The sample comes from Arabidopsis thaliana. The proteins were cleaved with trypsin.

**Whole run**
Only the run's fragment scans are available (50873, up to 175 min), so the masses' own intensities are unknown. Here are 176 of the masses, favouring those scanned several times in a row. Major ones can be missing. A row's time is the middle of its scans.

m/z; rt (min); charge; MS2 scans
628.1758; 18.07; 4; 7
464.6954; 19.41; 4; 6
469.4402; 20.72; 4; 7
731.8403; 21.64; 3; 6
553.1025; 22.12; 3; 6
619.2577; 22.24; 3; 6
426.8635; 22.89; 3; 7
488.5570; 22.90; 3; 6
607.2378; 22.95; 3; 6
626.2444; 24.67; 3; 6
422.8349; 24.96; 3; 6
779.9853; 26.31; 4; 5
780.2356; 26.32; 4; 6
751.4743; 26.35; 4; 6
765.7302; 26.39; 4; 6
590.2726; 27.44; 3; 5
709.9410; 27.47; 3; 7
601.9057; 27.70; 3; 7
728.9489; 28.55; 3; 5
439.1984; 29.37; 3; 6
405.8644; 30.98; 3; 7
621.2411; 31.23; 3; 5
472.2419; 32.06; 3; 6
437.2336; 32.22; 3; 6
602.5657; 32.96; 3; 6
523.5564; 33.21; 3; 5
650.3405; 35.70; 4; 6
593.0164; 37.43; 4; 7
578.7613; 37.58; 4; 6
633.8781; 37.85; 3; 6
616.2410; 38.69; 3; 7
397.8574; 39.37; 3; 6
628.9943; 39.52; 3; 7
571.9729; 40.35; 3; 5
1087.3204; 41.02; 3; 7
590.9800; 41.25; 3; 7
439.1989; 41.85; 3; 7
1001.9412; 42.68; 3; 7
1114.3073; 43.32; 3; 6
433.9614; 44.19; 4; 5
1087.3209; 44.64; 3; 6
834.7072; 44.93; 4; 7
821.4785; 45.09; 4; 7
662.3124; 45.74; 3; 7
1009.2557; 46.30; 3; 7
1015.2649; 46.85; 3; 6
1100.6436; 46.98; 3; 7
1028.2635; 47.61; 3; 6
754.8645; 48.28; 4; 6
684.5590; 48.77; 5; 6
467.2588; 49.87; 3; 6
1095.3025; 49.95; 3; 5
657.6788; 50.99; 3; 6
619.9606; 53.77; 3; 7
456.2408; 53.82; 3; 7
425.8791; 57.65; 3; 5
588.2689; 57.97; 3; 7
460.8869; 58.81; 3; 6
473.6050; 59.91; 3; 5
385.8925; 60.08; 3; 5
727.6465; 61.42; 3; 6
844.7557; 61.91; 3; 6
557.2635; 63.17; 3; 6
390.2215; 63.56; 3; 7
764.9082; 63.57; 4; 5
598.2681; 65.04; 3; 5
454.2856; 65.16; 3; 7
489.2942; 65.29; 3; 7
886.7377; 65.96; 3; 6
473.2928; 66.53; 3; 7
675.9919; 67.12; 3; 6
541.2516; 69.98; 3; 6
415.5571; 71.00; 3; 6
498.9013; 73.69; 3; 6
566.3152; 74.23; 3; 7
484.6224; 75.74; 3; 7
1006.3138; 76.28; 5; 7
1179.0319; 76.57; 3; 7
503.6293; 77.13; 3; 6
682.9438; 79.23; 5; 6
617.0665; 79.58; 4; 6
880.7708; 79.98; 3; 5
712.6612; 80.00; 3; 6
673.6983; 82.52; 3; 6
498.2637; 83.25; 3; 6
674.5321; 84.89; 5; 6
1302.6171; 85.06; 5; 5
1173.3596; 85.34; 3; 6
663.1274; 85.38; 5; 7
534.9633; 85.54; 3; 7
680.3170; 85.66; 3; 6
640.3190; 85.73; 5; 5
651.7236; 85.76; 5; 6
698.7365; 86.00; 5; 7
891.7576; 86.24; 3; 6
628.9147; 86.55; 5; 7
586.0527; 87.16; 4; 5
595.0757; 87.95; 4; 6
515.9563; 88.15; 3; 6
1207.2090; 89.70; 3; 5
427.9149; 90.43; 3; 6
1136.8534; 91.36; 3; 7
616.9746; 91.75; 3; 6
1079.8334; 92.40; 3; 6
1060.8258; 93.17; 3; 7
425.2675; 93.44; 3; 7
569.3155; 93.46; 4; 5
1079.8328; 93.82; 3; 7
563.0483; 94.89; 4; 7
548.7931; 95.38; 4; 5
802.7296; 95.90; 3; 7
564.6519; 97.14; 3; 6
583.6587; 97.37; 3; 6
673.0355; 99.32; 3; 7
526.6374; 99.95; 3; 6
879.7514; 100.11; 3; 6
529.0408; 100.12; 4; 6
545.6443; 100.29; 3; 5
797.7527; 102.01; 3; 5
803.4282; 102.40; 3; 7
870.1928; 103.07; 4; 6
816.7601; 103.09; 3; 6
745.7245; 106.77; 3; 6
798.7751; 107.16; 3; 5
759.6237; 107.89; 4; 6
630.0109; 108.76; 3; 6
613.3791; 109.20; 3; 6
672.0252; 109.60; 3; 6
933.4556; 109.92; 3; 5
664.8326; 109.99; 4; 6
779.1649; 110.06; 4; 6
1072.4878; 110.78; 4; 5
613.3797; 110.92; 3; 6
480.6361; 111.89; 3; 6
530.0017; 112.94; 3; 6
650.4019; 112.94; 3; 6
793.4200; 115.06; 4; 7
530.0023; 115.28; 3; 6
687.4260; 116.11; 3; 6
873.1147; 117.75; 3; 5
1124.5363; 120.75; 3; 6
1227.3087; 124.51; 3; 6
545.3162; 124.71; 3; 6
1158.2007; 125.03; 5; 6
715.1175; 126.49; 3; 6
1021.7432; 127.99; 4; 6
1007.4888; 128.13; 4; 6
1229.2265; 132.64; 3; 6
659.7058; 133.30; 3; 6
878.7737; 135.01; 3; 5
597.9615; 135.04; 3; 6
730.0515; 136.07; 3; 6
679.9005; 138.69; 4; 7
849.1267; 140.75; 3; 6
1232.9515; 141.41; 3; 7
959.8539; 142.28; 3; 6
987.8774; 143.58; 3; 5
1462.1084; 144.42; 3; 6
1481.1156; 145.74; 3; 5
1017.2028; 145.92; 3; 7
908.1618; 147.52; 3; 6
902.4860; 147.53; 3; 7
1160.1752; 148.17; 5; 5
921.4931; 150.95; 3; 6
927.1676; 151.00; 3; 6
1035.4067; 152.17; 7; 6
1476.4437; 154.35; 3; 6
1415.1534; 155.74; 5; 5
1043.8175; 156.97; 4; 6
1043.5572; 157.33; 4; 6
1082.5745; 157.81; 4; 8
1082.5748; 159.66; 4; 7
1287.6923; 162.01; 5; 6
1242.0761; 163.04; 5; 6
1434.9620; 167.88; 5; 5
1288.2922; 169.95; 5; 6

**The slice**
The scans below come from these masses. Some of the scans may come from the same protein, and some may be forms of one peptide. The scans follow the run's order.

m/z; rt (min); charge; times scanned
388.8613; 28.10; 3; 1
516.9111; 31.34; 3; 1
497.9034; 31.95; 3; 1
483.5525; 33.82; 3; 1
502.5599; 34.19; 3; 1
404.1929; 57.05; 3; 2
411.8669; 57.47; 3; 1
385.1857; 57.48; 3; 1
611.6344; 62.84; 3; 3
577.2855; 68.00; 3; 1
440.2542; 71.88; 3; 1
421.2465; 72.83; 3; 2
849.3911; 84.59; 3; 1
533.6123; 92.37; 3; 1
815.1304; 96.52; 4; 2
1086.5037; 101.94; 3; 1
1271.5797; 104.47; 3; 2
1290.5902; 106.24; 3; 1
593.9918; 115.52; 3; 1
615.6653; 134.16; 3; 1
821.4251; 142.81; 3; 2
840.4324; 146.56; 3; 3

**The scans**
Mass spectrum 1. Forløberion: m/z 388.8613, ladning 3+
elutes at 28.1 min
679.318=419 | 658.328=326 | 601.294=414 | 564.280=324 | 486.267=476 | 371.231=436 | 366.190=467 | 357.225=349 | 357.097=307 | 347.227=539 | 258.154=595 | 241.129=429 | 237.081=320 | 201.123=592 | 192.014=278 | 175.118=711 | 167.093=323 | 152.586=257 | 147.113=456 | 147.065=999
Best candidate: TRVEDGC[Carbamidomethyl]SIK (very high, 99%)
Protein: DNA repair RAD52-like protein 1, mitochondrial (RAD52-1, Q9FVV7)
Ion assignments: 147.113 (y1), 347.227 (y3), 564.280 (y5), 679.318 (y6), 258.154 (b2), 357.225 (b3), 486.267 (b4), 601.294 (b5), 241.129 (b2-NH3), 201.123 (internal SI)

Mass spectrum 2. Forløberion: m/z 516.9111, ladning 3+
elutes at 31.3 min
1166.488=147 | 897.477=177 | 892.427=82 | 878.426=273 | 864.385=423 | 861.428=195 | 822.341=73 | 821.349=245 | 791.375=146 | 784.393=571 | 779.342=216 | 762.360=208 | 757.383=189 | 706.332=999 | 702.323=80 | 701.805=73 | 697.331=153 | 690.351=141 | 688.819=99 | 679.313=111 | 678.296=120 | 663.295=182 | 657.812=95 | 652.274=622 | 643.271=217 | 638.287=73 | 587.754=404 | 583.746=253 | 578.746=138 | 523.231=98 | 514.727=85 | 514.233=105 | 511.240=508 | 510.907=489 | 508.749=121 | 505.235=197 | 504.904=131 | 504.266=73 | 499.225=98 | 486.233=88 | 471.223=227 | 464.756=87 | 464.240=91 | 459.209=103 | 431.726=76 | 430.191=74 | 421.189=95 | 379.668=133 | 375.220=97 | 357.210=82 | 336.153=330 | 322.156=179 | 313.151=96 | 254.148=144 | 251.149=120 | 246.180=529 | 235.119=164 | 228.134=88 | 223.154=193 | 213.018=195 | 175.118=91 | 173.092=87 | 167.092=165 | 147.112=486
Best candidate: HPQNH[Carbamidomethyl]STWEEVK (moderate, 75%)
Protein: Protein RRC1 (RRC1, Q9C5J3), if the peptide is right
Ion assignments: 147.112 (y1), 246.180 (y2), 375.220 (y3), 504.266 (y4), 690.351 (y5), 878.426 (y7), 657.812 (y10++), 706.332 (y11++), 471.223 (y11+++), 235.119 (b2), 336.153 (b5++), 379.668 (b6++), 430.191 (b7++), 523.231 (b8++), 587.754 (b9++), 652.274 (b10++), 701.805 (b11++), 357.210 (y3-H2O), 697.331 (y11-H2O++), 459.209 (b4-H2O), 421.189 (b7-H2O++), 514.233 (b8-H2O++), 514.727 (b8-NH3++), 578.746 (b9-H2O++), 643.271 (b10-H2O++), 510.907 (precursor-H2O+++), 511.240 (precursor-NH3+++)

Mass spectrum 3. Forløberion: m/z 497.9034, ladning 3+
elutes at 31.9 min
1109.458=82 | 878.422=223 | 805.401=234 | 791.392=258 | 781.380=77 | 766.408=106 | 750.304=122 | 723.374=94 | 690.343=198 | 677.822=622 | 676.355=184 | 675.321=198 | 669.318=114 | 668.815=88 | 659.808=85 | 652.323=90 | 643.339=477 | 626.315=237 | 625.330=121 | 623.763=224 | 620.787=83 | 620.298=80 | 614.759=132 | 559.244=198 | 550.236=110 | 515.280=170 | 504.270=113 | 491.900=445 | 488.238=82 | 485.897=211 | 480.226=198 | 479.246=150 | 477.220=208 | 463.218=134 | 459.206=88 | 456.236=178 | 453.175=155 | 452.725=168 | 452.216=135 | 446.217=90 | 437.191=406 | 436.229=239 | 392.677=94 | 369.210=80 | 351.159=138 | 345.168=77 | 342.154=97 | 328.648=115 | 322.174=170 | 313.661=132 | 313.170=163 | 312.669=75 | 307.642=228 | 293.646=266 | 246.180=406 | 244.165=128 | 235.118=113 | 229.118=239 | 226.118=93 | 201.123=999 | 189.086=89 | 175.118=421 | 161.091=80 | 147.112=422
Best candidate: HPQNHSTWEEVK (very high, 99%)
Protein: Protein RRC1 (RRC1, Q9C5J3)
Ion assignments: 147.112 (y1), 246.180 (y2), 504.270 (y4), 690.343 (y5), 791.392 (y6), 878.422 (y7), 677.822 (y11++), 452.216 (y11+++), 235.118 (b2), 477.220 (b4), 307.642 (b5++), 351.159 (b6++), 559.244 (b9++), 623.763 (b10++), 620.787 (y10-NH3++), 668.815 (y11-H2O++), 345.168 (b3-H2O), 459.206 (b4-H2O), 342.154 (b6-H2O++), 392.677 (b7-H2O++), 550.236 (b9-H2O++), 614.759 (b10-H2O++), 491.900 (precursor-H2O+++), 669.318 (y11-H2O++ isotope)

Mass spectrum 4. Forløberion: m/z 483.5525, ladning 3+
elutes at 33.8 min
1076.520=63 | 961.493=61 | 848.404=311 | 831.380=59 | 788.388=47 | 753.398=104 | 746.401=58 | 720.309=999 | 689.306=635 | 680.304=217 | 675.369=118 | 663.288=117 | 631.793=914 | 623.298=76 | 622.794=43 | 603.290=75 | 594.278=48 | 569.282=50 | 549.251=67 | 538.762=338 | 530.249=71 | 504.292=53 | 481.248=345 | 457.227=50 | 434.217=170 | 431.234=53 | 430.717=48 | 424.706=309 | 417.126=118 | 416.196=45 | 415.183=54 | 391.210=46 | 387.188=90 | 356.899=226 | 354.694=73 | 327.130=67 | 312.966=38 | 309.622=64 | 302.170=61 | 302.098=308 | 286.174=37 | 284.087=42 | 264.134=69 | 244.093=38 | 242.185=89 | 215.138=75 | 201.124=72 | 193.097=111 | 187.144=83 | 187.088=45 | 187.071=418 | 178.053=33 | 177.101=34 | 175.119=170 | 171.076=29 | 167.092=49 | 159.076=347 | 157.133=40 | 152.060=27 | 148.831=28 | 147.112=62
Best candidate: ADGEDLKGNDC[Carbamidomethyl]VR (very high, 99%)
Protein: Protein RRC1 (RRC1, Q9C5J3)
Ion assignments: 175.119 (y1), 434.217 (y3), 549.251 (y4), 663.288 (y5), 720.309 (y6), 848.404 (y7), 424.706 (y7++), 961.493 (y8), 481.248 (y8++), 1076.520 (y9), 538.762 (y9++), 603.290 (y10++), 631.793 (y11++), 689.306 (y12++), 187.071 (b2), 244.093 (b3), 831.380 (y7-NH3), 416.196 (y7-NH3++), 530.249 (y9-NH3++), 594.278 (y10-H2O++), 622.794 (y11-H2O++), 680.304 (y12-H2O++), 159.076 (a2), 242.185 (internal LK), 284.087 (internal DGE-H2O), 302.098 (internal DGE), 415.183 (internal GEDL), 417.126 (internal DGED)

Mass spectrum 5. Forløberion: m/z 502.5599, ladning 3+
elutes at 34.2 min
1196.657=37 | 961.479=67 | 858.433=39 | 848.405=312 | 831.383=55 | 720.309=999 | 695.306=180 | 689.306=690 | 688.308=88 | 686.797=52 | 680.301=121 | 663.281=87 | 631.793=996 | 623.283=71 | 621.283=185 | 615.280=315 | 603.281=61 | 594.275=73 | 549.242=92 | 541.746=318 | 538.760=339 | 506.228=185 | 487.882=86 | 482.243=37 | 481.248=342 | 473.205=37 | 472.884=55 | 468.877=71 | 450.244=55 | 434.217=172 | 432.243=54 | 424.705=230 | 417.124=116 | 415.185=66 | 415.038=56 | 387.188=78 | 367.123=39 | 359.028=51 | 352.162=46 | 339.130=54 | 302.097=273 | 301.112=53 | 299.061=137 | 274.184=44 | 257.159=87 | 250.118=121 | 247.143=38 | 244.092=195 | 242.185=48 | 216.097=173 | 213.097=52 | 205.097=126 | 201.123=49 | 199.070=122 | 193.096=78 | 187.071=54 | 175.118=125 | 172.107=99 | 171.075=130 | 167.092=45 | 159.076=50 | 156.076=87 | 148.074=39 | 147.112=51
Against scan 4, the neutral mass is about 57.02 Da heavier. Recurring here: that scan's y7, y7++, y8, y8++, y9++, y10++, y11++ and y12++. Moved by the same mass: that scan's b2 to 244.092, b3 to 301.112.
Best candidate: [Carbamidomethyl]-ADGEDLKGNDC[Carbamidomethyl]VR (high, 85%)
Protein: Protein RRC1 (RRC1, Q9C5J3)
Ion assignments: 175.118 (y1), 274.184 (y2), 434.217 (y3), 549.242 (y4), 663.281 (y5), 720.309 (y6), 848.405 (y7), 424.705 (y7++), 961.479 (y8), 481.248 (y8++), 538.760 (y9++), 603.281 (y10++), 631.793 (y11++), 689.306 (y12++), 244.092 (b2), 301.112 (b3), 257.159 (y2-NH3), 831.383 (y7-NH3), 594.275 (y10-H2O++), 623.283 (y11-NH3++), 680.301 (y12-H2O++), 216.097 (a2), 159.076 (internal GE-CO), 187.071 (internal GE), 242.185 (internal LK), 302.097 (internal DGE), 417.124 (internal DGED)

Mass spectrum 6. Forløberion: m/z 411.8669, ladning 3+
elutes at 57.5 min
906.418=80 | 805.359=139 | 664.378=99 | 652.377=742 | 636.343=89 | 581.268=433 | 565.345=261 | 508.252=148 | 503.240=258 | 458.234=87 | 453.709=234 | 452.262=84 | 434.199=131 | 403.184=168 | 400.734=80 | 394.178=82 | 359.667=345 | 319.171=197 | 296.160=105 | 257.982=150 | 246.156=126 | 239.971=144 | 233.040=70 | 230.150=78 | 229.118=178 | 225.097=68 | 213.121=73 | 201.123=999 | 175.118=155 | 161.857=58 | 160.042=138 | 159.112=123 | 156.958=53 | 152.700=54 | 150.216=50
Best candidate: DLVTSHFDSGR (very high, 99%)
Protein: Coatomer subunit beta'-2 (At1g52360, Q9C827)
Ion assignments: 175.118 (y1), 319.171 (y3), 434.199 (y4), 581.268 (y5), 359.667 (y6++), 805.359 (y7), 403.184 (y7++), 906.418 (y8), 453.709 (y8++), 503.240 (y9++), 229.118 (b2), 394.178 (y7-H2O++), 201.123 (a2), 225.097 (internal SH)

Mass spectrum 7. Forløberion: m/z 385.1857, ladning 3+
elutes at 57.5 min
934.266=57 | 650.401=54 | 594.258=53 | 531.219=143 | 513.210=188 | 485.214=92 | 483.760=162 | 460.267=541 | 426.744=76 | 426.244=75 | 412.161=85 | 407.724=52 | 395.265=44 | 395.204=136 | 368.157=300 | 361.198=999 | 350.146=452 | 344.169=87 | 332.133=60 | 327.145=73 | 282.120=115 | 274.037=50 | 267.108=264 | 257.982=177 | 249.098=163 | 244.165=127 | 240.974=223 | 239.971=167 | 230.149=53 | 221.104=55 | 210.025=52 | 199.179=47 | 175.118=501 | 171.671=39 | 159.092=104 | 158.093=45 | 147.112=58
Best candidate: EHTYYVWR (very high, 99%)
Protein: Protein RRC1 (RRC1, Q9C5J3) (or a close relative)
Ion assignments: 175.118 (y1), 361.198 (y2), 460.267 (y3), 267.108 (b2), 368.157 (b3), 531.219 (b4), 158.093 (y1-NH3), 344.169 (y2-NH3), 249.098 (b2-H2O), 350.146 (b3-H2O), 513.210 (b4-H2O), 159.092 (W immonium)

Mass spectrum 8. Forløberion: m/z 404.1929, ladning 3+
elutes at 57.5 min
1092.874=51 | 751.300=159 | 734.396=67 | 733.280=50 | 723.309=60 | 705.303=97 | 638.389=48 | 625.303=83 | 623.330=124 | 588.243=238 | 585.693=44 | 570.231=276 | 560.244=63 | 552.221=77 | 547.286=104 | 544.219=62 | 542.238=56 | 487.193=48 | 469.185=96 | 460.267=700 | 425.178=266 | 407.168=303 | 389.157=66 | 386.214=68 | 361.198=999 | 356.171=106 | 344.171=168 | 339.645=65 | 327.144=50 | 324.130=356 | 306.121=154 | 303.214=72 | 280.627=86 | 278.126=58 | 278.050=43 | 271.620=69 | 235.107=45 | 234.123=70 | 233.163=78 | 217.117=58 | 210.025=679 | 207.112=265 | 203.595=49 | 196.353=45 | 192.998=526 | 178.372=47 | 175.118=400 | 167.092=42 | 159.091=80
Best candidate: EH[Carbamidomethyl]TYYVWR (low, 45%); [Carbamidomethyl]-EHTYYVWR (very low, 20%); E[Carbamidomethyl]HTYYVWR (very low, 5%)
These differ only in where the modification sits.
Protein: Protein RRC1 (RRC1, Q9C5J3) (or a close relative), if the peptide is right
Ion assignments (best match): 175.118 (y1), 361.198 (y2), 460.267 (y3), 623.330 (y4), 324.130 (b2), 425.178 (b3), 588.243 (b4), 751.300 (b5), 344.171 (y2-NH3), 306.121 (b2-H2O), 407.168 (b3-H2O), 570.231 (b4-H2O), 560.244 (a4), 723.309 (a5), 159.091 (W immonium)

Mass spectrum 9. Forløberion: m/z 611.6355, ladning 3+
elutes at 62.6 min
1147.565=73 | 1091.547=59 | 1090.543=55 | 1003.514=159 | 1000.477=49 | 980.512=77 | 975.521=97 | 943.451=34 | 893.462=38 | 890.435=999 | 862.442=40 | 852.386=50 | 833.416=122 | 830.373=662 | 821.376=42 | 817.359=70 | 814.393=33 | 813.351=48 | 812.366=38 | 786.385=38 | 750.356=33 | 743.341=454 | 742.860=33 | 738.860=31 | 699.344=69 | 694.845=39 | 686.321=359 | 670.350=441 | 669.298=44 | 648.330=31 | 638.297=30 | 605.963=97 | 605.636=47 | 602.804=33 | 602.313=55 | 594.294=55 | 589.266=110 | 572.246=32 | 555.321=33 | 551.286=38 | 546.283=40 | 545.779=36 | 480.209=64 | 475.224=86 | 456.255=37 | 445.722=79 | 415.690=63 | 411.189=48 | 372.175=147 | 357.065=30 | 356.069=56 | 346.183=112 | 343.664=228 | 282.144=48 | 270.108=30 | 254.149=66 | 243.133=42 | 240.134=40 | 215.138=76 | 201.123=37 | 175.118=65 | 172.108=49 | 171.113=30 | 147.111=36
Best candidate: RLE[Carbamidomethyl]VDYGLSGPNEGNR (low, 40%); [Carbamidomethyl]-RLEVDYGLSGPNEGNR (very low, 30%)
These differ only in where the modification sits.
Protein: Protein RRC1 (RRC1, Q9C5J3), if the peptide is right
Ion assignments (best match): 175.118 (y1), 346.183 (y3), 475.224 (y4), 589.266 (y5), 686.321 (y6), 343.664 (y6++), 743.341 (y7), 372.175 (y7++), 830.373 (y8), 415.690 (y8++), 943.451 (y9), 1000.477 (y10), 456.255 (b3), 555.321 (b4), 670.350 (b5), 833.416 (b6), 890.435 (b7), 445.722 (b7++), 1003.514 (b8), 1090.543 (b9), 545.779 (b9++), 1147.565 (b10), 572.246 (y5-NH3), 669.298 (y6-NH3), 812.366 (y8-H2O), 813.351 (y8-NH3), 821.376 (b15-NH3++), 862.442 (a7), 975.521 (a8), 605.636 (precursor-H2O+++), 605.963 (precursor-NH3+++), 171.113 (internal GL), 201.123 (internal LS), 546.283 (b9++ isotope), 1091.547 (b9 isotope)

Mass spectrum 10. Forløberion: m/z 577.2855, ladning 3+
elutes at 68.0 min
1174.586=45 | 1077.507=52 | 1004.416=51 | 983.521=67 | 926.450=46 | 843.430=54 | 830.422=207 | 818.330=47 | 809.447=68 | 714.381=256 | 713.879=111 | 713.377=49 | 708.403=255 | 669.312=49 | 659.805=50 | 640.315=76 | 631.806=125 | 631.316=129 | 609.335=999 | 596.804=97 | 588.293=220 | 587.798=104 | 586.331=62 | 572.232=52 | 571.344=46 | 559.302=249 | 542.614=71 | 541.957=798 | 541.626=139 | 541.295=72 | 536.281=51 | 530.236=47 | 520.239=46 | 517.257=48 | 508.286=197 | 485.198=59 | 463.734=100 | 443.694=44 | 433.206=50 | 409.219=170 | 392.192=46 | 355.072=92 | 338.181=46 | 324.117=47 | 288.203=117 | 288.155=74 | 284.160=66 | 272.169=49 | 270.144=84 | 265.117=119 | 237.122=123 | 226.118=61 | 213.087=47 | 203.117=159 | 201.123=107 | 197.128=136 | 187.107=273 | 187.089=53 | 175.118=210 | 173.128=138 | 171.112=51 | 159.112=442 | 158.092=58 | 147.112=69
Best candidate: SVTYSPDGNTVTVAYR (very high, 99%)
Protein: DNA repair RAD52-like protein 1, mitochondrial (RAD52-1, Q9FVV7)
Ion assignments: 175.118 (y1), 338.181 (y2), 409.219 (y3), 508.286 (y4), 609.335 (y5), 708.403 (y6), 809.447 (y7), 596.804 (y11++), 640.315 (y12++), 187.107 (b2), 288.155 (b3), 158.092 (y1-NH3), 392.192 (y3-NH3), 1174.586 (y11-H2O), 587.798 (y11-H2O++), 588.293 (y11-NH3++), 631.316 (y12-H2O++), 631.806 (y12-NH3++), 270.144 (b3-H2O), 433.206 (b4-H2O), 520.239 (b5-H2O), 159.112 (a2), 171.112 (internal VA), 173.128 (internal VT-CO), 201.123 (internal VT), 213.087 (internal PD), 237.122 (internal TY-CO), 265.117 (internal TY), 485.198 (internal PDGNT)

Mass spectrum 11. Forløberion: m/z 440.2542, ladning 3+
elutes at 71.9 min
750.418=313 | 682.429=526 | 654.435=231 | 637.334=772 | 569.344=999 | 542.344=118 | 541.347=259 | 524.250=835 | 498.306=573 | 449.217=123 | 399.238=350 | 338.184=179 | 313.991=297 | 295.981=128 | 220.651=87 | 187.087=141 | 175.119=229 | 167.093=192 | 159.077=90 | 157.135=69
Best candidate: RIEVALIE[Carbamidomethyl]YR (high, 90%)
Protein: Protein RRC1 (RRC1, Q9C5J3)
Ion assignments: 175.119 (y1), 338.184 (y2), 524.250 (y3), 637.334 (y4), 750.418 (y5), 399.238 (b3), 498.306 (b4), 569.344 (b5), 682.429 (b6), 541.347 (a5), 654.435 (a6)

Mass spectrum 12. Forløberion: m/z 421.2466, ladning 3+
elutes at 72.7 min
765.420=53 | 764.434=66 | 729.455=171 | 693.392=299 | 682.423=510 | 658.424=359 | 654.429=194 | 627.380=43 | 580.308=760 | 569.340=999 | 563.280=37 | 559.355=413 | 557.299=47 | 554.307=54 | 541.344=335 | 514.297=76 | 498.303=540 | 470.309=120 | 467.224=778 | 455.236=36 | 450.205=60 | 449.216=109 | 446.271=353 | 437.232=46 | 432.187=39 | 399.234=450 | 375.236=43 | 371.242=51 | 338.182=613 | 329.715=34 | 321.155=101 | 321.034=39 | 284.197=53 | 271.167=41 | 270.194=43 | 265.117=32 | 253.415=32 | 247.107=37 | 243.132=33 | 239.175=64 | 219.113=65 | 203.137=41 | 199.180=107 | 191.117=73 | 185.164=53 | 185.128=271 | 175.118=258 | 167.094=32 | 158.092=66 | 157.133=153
Relative to scan 11, the neutral mass is about 57.02 Da lighter. Recurring here: that scan's b3, b4, b5, b6, y1 and y2. Moved by the same mass: scan 11's y3 to 467.224, y4 to 580.308, y5 to 693.392.
Best candidate: RIEVALIEYR (very high, 99%)
Protein: Protein RRC1 (RRC1, Q9C5J3)
Ion assignments: 175.118 (y1), 338.182 (y2), 467.224 (y3), 580.308 (y4), 693.392 (y5), 764.434 (y6), 270.194 (b2), 399.234 (b3), 498.303 (b4), 569.340 (b5), 682.423 (b6), 158.092 (y1-NH3), 321.155 (y2-NH3), 449.216 (y3-H2O), 563.280 (y4-NH3), 191.117 (b3-H2O++), 371.242 (a3), 470.309 (a4), 541.344 (a5), 654.429 (a6), 157.133 (internal AL-CO), 185.128 (internal AL), 243.132 (internal IE), 284.197 (internal VAL)

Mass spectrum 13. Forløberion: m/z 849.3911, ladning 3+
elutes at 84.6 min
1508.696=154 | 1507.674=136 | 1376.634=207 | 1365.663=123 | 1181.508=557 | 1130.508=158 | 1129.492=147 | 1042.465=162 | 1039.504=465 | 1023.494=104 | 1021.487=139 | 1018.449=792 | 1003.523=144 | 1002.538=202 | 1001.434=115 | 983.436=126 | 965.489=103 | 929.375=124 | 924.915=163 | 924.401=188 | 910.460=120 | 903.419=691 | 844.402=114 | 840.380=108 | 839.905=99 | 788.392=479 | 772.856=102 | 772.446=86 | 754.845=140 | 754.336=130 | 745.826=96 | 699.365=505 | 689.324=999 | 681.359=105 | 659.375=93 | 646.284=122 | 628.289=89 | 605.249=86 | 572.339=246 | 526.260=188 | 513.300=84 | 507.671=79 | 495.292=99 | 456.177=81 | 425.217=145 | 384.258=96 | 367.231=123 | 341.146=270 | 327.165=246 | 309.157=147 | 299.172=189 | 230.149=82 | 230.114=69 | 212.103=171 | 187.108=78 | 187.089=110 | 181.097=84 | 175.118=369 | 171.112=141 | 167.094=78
Best candidate: LGLGATADPNEPTQYDDVYTSYR (very high, 99%)
Protein: SUPPRESSOR-OF-WHITE-APRICOT/SURP RNA-binding domain containing protein 1 (SWAP1, O49570)
Ion assignments: 175.118 (y1), 425.217 (y3), 526.260 (y4), 689.324 (y5), 788.392 (y6), 903.419 (y7), 1018.449 (y8), 1181.508 (y9), 1507.674 (y12), 754.336 (y12++), 924.401 (y15++), 171.112 (b2), 513.300 (b6), 699.365 (b8), 910.460 (b10), 1039.504 (b11), 1365.663 (b14), 646.284 (y10-H2O++), 745.826 (y12-NH3++), 495.292 (b6-H2O), 681.359 (b8-H2O), 1021.487 (b11-H2O), 212.103 (internal PN), 230.114 (internal TQ), 299.172 (internal GLGA), 309.157 (internal PTQ-H2O), 327.165 (internal PTQ), 341.146 (internal PNE), 754.845 (y12++ isotope)

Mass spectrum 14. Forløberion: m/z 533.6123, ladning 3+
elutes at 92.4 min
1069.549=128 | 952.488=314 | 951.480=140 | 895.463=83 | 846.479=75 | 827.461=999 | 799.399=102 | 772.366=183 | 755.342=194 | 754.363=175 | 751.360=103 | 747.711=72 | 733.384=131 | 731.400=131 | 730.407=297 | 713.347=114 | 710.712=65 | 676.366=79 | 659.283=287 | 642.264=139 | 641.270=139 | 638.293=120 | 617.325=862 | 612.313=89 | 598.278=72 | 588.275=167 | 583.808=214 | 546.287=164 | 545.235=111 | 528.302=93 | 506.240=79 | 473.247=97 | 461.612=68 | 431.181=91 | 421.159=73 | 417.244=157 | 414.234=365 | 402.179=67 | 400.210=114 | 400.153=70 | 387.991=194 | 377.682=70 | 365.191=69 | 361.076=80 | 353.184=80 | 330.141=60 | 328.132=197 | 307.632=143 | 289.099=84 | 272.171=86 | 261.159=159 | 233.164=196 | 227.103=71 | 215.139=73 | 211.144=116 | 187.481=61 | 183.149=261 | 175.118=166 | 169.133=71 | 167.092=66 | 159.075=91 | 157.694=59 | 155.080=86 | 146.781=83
Best candidate: [Carbamyl]-QELMNLPIAELER (moderate, 70%)
Protein: Protein RRC1 (RRC1, Q9C5J3), if the peptide is right
Ion assignments: 175.118 (y1), 417.244 (y3), 546.287 (y4), 617.325 (y5), 730.407 (y6), 827.461 (y7), 414.234 (y7++), 545.235 (b4), 659.283 (b5), 772.366 (b6), 641.270 (b5-H2O), 754.363 (b6-H2O), 755.342 (b6-NH3), 183.149 (internal LP-CO), 211.144 (internal LP)

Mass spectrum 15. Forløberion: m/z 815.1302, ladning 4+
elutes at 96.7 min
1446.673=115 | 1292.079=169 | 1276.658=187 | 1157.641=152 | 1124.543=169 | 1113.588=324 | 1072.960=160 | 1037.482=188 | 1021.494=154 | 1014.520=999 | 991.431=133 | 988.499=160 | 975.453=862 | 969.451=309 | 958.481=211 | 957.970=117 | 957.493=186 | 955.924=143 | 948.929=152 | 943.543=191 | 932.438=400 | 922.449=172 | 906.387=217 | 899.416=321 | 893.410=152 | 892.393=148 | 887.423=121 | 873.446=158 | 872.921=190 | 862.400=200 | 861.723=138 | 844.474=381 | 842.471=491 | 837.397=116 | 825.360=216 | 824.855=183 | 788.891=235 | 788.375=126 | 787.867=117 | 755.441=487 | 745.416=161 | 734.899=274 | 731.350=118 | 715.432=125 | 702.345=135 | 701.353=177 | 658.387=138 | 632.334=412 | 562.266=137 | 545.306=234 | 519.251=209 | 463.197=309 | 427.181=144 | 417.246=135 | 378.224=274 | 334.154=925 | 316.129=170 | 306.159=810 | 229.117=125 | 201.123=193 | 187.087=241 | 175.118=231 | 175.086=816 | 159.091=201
Best candidate: FWEVIC[Carbamidomethyl]DEHGIDH[Carbamidomethyl]TGQYVGDSPLQLER (low, 55%); FWEVIC[Carbamidomethyl]DEH[Carbamidomethyl]GIDHTGQYVGDSPLQLER (very low, 5%); FWEVIC[Carbamidomethyl]DEHGID[Carbamidomethyl]HTGQYVGDSPLQLER (very low, 5%)
These differ only in where the modification sits.
Protein: Tubulin beta-4 chain (TUBB4, P24636), if the peptide is right
Ion assignments (best match): 175.118 (y1), 417.246 (y3), 545.306 (y4), 658.387 (y5), 755.441 (y6), 378.224 (y6++), 842.471 (y7), 957.493 (y8), 1014.520 (y9), 1113.588 (y10), 1276.658 (y11), 1021.494 (y18++), 1292.079 (y22++), 861.723 (y22+++), 899.416 (y23+++), 932.438 (y24+++), 975.453 (y25+++), 1037.482 (y26+++), 334.154 (b2), 463.197 (b3), 562.266 (b4), 991.431 (b16++), 1072.960 (b17++), 306.159 (a2), 201.123 (internal EV-CO), 229.117 (internal EV), 316.129 (internal WE), 159.091 (W immonium)

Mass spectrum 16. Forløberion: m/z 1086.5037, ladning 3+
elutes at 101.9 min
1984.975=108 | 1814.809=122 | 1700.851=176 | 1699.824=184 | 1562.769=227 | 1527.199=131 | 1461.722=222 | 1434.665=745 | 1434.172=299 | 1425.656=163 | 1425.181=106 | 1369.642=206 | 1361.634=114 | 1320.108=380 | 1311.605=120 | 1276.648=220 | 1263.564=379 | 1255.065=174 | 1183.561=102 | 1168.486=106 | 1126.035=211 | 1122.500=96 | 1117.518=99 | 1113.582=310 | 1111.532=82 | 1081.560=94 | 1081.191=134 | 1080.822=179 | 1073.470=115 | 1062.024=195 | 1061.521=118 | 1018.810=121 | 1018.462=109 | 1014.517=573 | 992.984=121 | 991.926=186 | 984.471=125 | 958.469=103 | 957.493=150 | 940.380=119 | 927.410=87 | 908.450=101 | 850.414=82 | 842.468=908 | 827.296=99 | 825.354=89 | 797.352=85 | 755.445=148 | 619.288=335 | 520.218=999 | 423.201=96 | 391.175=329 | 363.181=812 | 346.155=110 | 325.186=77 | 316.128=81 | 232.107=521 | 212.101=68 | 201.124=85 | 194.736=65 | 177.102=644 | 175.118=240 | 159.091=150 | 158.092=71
Best candidate: [Carbamidomethyl]-FWEVIC[Carbamidomethyl]DEHGIDHTGQYVGDSPLQLER (moderate, 75%)
Protein: Tubulin beta-4 chain (TUBB4, P24636), if the peptide is right
Ion assignments: 175.118 (y1), 755.445 (y6), 842.468 (y7), 957.493 (y8), 1014.517 (y9), 1113.582 (y10), 1276.648 (y11), 1461.722 (y13), 1562.769 (y14), 1699.824 (y15), 850.414 (y15++), 1984.975 (y18), 992.984 (y18++), 1061.521 (y19++), 1126.035 (y20++), 1183.561 (y21++), 1263.564 (y22++), 1320.108 (y23++), 1369.642 (y24++), 1434.172 (y25++), 1527.199 (y26++), 391.175 (b2), 520.218 (b3), 619.288 (b4), 927.410 (b15++), 1122.500 (b18++), 158.092 (y1-NH3), 984.471 (y18-NH3++), 1117.518 (y20-NH3++), 1255.065 (y22-NH3++), 1311.605 (y23-NH3++), 1425.181 (y25-H2O++), 1425.656 (y25-NH3++), 177.102 (a1), 363.181 (a2), 1080.822 (precursor-NH3+++), 316.128 (internal WE), 159.091 (W immonium), 1062.024 (y19++ isotope), 1434.665 (y25++ isotope)

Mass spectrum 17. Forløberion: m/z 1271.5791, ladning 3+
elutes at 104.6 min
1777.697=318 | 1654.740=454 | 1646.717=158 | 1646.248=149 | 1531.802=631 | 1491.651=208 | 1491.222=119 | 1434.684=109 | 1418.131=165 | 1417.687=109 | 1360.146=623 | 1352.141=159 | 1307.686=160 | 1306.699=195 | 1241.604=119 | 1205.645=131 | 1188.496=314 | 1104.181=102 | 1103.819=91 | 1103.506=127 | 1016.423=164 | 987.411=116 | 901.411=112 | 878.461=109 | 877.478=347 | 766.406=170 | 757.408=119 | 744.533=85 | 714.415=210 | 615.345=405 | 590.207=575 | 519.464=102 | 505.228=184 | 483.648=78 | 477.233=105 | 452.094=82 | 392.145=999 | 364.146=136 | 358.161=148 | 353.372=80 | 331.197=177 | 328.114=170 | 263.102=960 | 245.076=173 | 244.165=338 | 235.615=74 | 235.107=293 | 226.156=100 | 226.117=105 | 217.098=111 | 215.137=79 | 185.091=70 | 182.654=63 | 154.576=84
Best candidate: FDELPDDFDPSGRPGSFDDGDPQTTNLYVGNLSPK (high, 90%)
Protein: Protein RRC1 (RRC1, Q9C5J3)
Ion assignments: 244.165 (y2), 331.197 (y3), 615.345 (y6), 714.415 (y7), 877.478 (y8), 1205.645 (y11), 1306.699 (y12), 1531.802 (y14), 766.406 (y14++), 1360.146 (y26++), 1654.740 (y31++), 263.102 (b2), 392.145 (b3), 505.228 (b4), 1491.651 (b13), 226.156 (y2-H2O), 757.408 (y14-H2O++), 1646.248 (y31-NH3++), 235.107 (a2), 364.146 (a3), 477.233 (a4), 185.091 (internal PS), 226.117 (internal PQ), 245.076 (internal DE), 328.114 (internal PDD), 358.161 (internal DEL), 590.207 (internal PDDFD)

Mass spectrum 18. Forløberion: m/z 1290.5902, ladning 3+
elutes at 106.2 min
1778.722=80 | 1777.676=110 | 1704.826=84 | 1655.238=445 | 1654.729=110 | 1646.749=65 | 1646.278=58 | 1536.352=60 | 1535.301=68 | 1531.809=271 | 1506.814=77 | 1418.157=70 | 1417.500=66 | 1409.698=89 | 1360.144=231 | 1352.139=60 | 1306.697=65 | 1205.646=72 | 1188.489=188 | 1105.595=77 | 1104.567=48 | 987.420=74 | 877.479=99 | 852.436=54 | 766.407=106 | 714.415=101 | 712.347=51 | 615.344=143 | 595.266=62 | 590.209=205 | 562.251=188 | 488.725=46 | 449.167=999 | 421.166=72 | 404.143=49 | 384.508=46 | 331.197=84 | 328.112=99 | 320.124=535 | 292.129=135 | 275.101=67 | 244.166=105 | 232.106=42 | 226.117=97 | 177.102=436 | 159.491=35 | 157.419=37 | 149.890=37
Best candidate: [Carbamidomethyl]-FDELPDDFDPSGRPGSFDDGDPQTTNLYVGNLSPK (very low, 35%)
Protein: Protein RRC1 (RRC1, Q9C5J3), if the peptide is right
Ion assignments: 244.166 (y2), 331.197 (y3), 615.344 (y6), 714.415 (y7), 877.479 (y8), 1205.646 (y11), 1306.697 (y12), 1531.809 (y14), 766.407 (y14++), 852.436 (y16++), 1360.144 (y26++), 320.124 (b2), 449.167 (b3), 562.251 (b4), 177.102 (a1), 292.129 (a2), 421.166 (a3), 226.117 (internal PQ), 328.112 (internal PDD), 590.209 (internal PDDFD)

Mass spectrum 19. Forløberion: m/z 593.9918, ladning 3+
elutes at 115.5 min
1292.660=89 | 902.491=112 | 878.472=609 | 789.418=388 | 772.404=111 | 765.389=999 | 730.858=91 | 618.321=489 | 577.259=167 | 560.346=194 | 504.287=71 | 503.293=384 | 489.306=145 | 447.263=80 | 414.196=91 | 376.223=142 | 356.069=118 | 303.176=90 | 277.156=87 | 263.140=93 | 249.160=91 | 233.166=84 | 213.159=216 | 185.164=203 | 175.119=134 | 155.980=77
Best candidate: IVYLANDILFDSLQR (very high, 99%)
Protein: SUPPRESSOR-OF-WHITE-APRICOT/SURP RNA-binding domain containing protein 1 (SWAP1, O49570)
Ion assignments: 175.119 (y1), 303.176 (y2), 503.293 (y4), 618.321 (y5), 765.389 (y6), 878.472 (y7), 213.159 (b2), 376.223 (b3), 489.306 (b4), 560.346 (b5), 789.418 (b7), 902.491 (b8), 185.164 (a2), 249.160 (internal YL-CO), 263.140 (internal VY), 277.156 (internal YL), 414.196 (internal LAND), 447.263 (internal VYLA)

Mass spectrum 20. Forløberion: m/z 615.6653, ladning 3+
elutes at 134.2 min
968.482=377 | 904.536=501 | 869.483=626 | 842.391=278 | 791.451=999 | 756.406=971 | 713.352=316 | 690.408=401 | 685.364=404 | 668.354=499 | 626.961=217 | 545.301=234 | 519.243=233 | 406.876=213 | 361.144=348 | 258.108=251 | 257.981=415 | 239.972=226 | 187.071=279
Best candidate: ADAAGEVVEVLTESLTLK (high, 90%)
Protein: Protein RRC1 (RRC1, Q9C5J3)
Ion assignments: 690.408 (y6), 791.451 (y7), 904.536 (y8), 187.071 (b2), 258.108 (b3), 713.352 (b8), 842.391 (b9)

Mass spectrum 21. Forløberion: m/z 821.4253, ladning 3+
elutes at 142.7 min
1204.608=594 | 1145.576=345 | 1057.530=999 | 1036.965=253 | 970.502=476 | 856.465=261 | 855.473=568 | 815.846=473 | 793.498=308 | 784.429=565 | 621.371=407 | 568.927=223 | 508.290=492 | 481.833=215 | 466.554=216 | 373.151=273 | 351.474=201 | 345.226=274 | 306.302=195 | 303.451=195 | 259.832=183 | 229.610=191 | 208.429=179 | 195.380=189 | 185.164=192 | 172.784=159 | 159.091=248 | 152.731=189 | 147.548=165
Best candidate: VLQVWADWFLFSDAYIYGLR (high, 90%)
Protein: Protein RRC1 (RRC1, Q9C5J3)
Ion assignments: 345.226 (y3), 508.290 (y4), 621.371 (y5), 784.429 (y6), 855.473 (y7), 970.502 (y8), 1057.530 (y9), 1204.608 (y10), 1145.576 (b9), 185.164 (a2), 373.151 (internal WAD), 159.091 (W immonium)

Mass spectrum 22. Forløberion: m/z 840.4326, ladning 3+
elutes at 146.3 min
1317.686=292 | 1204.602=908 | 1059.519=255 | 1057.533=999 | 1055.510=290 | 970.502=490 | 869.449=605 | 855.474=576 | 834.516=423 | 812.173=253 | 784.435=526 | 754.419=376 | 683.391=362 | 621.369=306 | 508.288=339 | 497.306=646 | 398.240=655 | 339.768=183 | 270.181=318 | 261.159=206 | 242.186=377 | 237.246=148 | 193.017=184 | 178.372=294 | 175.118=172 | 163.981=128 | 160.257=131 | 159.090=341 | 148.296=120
Against scan 21, this peptide measures about 57.02 Da heavier. The peaks in common include that scan's y4, y5, y6, y7, y8, y9 and y10.
Best candidate: [Carbamidomethyl]-VLQVWADWFLFSDAYIYGLR (moderate, 75%)
Protein: Protein RRC1 (RRC1, Q9C5J3), if the peptide is right
Ion assignments: 175.118 (y1), 508.288 (y4), 621.369 (y5), 784.435 (y6), 855.474 (y7), 970.502 (y8), 1057.533 (y9), 1204.602 (y10), 1317.686 (y11), 270.181 (b2), 398.240 (b3), 497.306 (b4), 683.391 (b5), 754.419 (b6), 869.449 (b7), 242.186 (a2), 261.159 (internal FL), 159.090 (W immonium)

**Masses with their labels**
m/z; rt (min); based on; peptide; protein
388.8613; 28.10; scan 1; TRVEDGC[Carbamidomethyl]SIK; RAD52-1
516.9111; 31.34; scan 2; HPQNH[Carbamidomethyl]STWEEVK (uncertain); RRC1, if the peptide is right
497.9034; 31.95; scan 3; HPQNHSTWEEVK; RRC1
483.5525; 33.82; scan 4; ADGEDLKGNDC[Carbamidomethyl]VR; RRC1
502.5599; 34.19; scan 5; [Carbamidomethyl]-ADGEDLKGNDC[Carbamidomethyl]VR; RRC1
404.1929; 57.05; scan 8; EH[Carbamidomethyl]TYYVWR (only a guess); RRC1 (or a close relative), if the peptide is right
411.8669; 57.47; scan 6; DLVTSHFDSGR; At1g52360
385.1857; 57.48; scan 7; EHTYYVWR; RRC1 (or a close relative)
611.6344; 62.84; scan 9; RLE[Carbamidomethyl]VDYGLSGPNEGNR (only a guess); RRC1, if the peptide is right
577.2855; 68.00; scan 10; SVTYSPDGNTVTVAYR; RAD52-1
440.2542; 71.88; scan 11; RIEVALIE[Carbamidomethyl]YR; RRC1
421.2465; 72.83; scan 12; RIEVALIEYR; RRC1
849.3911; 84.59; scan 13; LGLGATADPNEPTQYDDVYTSYR; SWAP1
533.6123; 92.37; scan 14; [Carbamyl]-QELMNLPIAELER (uncertain); RRC1, if the peptide is right
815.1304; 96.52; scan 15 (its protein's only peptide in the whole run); FWEVIC[Carbamidomethyl]DEHGIDH[Carbamidomethyl]TGQYVGDSPLQLER (uncertain); TUBB4, if the peptide is right (rests on one peptide)
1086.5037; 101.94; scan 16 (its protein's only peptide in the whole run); [Carbamidomethyl]-FWEVIC[Carbamidomethyl]DEHGIDHTGQYVGDSPLQLER (uncertain); TUBB4, if the peptide is right (rests on one peptide)
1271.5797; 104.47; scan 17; FDELPDDFDPSGRPGSFDDGDPQTTNLYVGNLSPK; RRC1
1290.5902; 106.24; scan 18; [Carbamidomethyl]-FDELPDDFDPSGRPGSFDDGDPQTTNLYVGNLSPK (only a guess); RRC1, if the peptide is right
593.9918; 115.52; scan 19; IVYLANDILFDSLQR; SWAP1
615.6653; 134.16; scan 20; ADAAGEVVEVLTESLTLK; RRC1
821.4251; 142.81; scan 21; VLQVWADWFLFSDAYIYGLR; RRC1
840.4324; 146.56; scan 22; [Carbamidomethyl]-VLQVWADWFLFSDAYIYGLR (uncertain); RRC1, if the peptide is right

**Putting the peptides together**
- Scans 1 and 10: 2 peptides of DNA repair RAD52-like protein 1, mitochondrial (RAD52-1, Q9FVV7). These scans cover residues 72-81 and 105-120 of its 176 residues.
- Scans 3, 4, 5, 7, 11, 12, 17, 20 and 21: 7 peptides of Protein RRC1 (RRC1, Q9C5J3). These scans cover residues 155-189, 368-375, 470-487, 556-575, 682-693, 772-784 and 801-810 of its 946 residues. 1 of the peptides could also come from a close relative. Scans 2, 8, 9, 14, 18 and 22 may belong here too.
- Scans 13 and 19: 2 peptides of SUPPRESSOR-OF-WHITE-APRICOT/SURP RNA-binding domain containing protein 1 (SWAP1, O49570). These scans cover residues 326-340 and 610-632 of its 650 residues.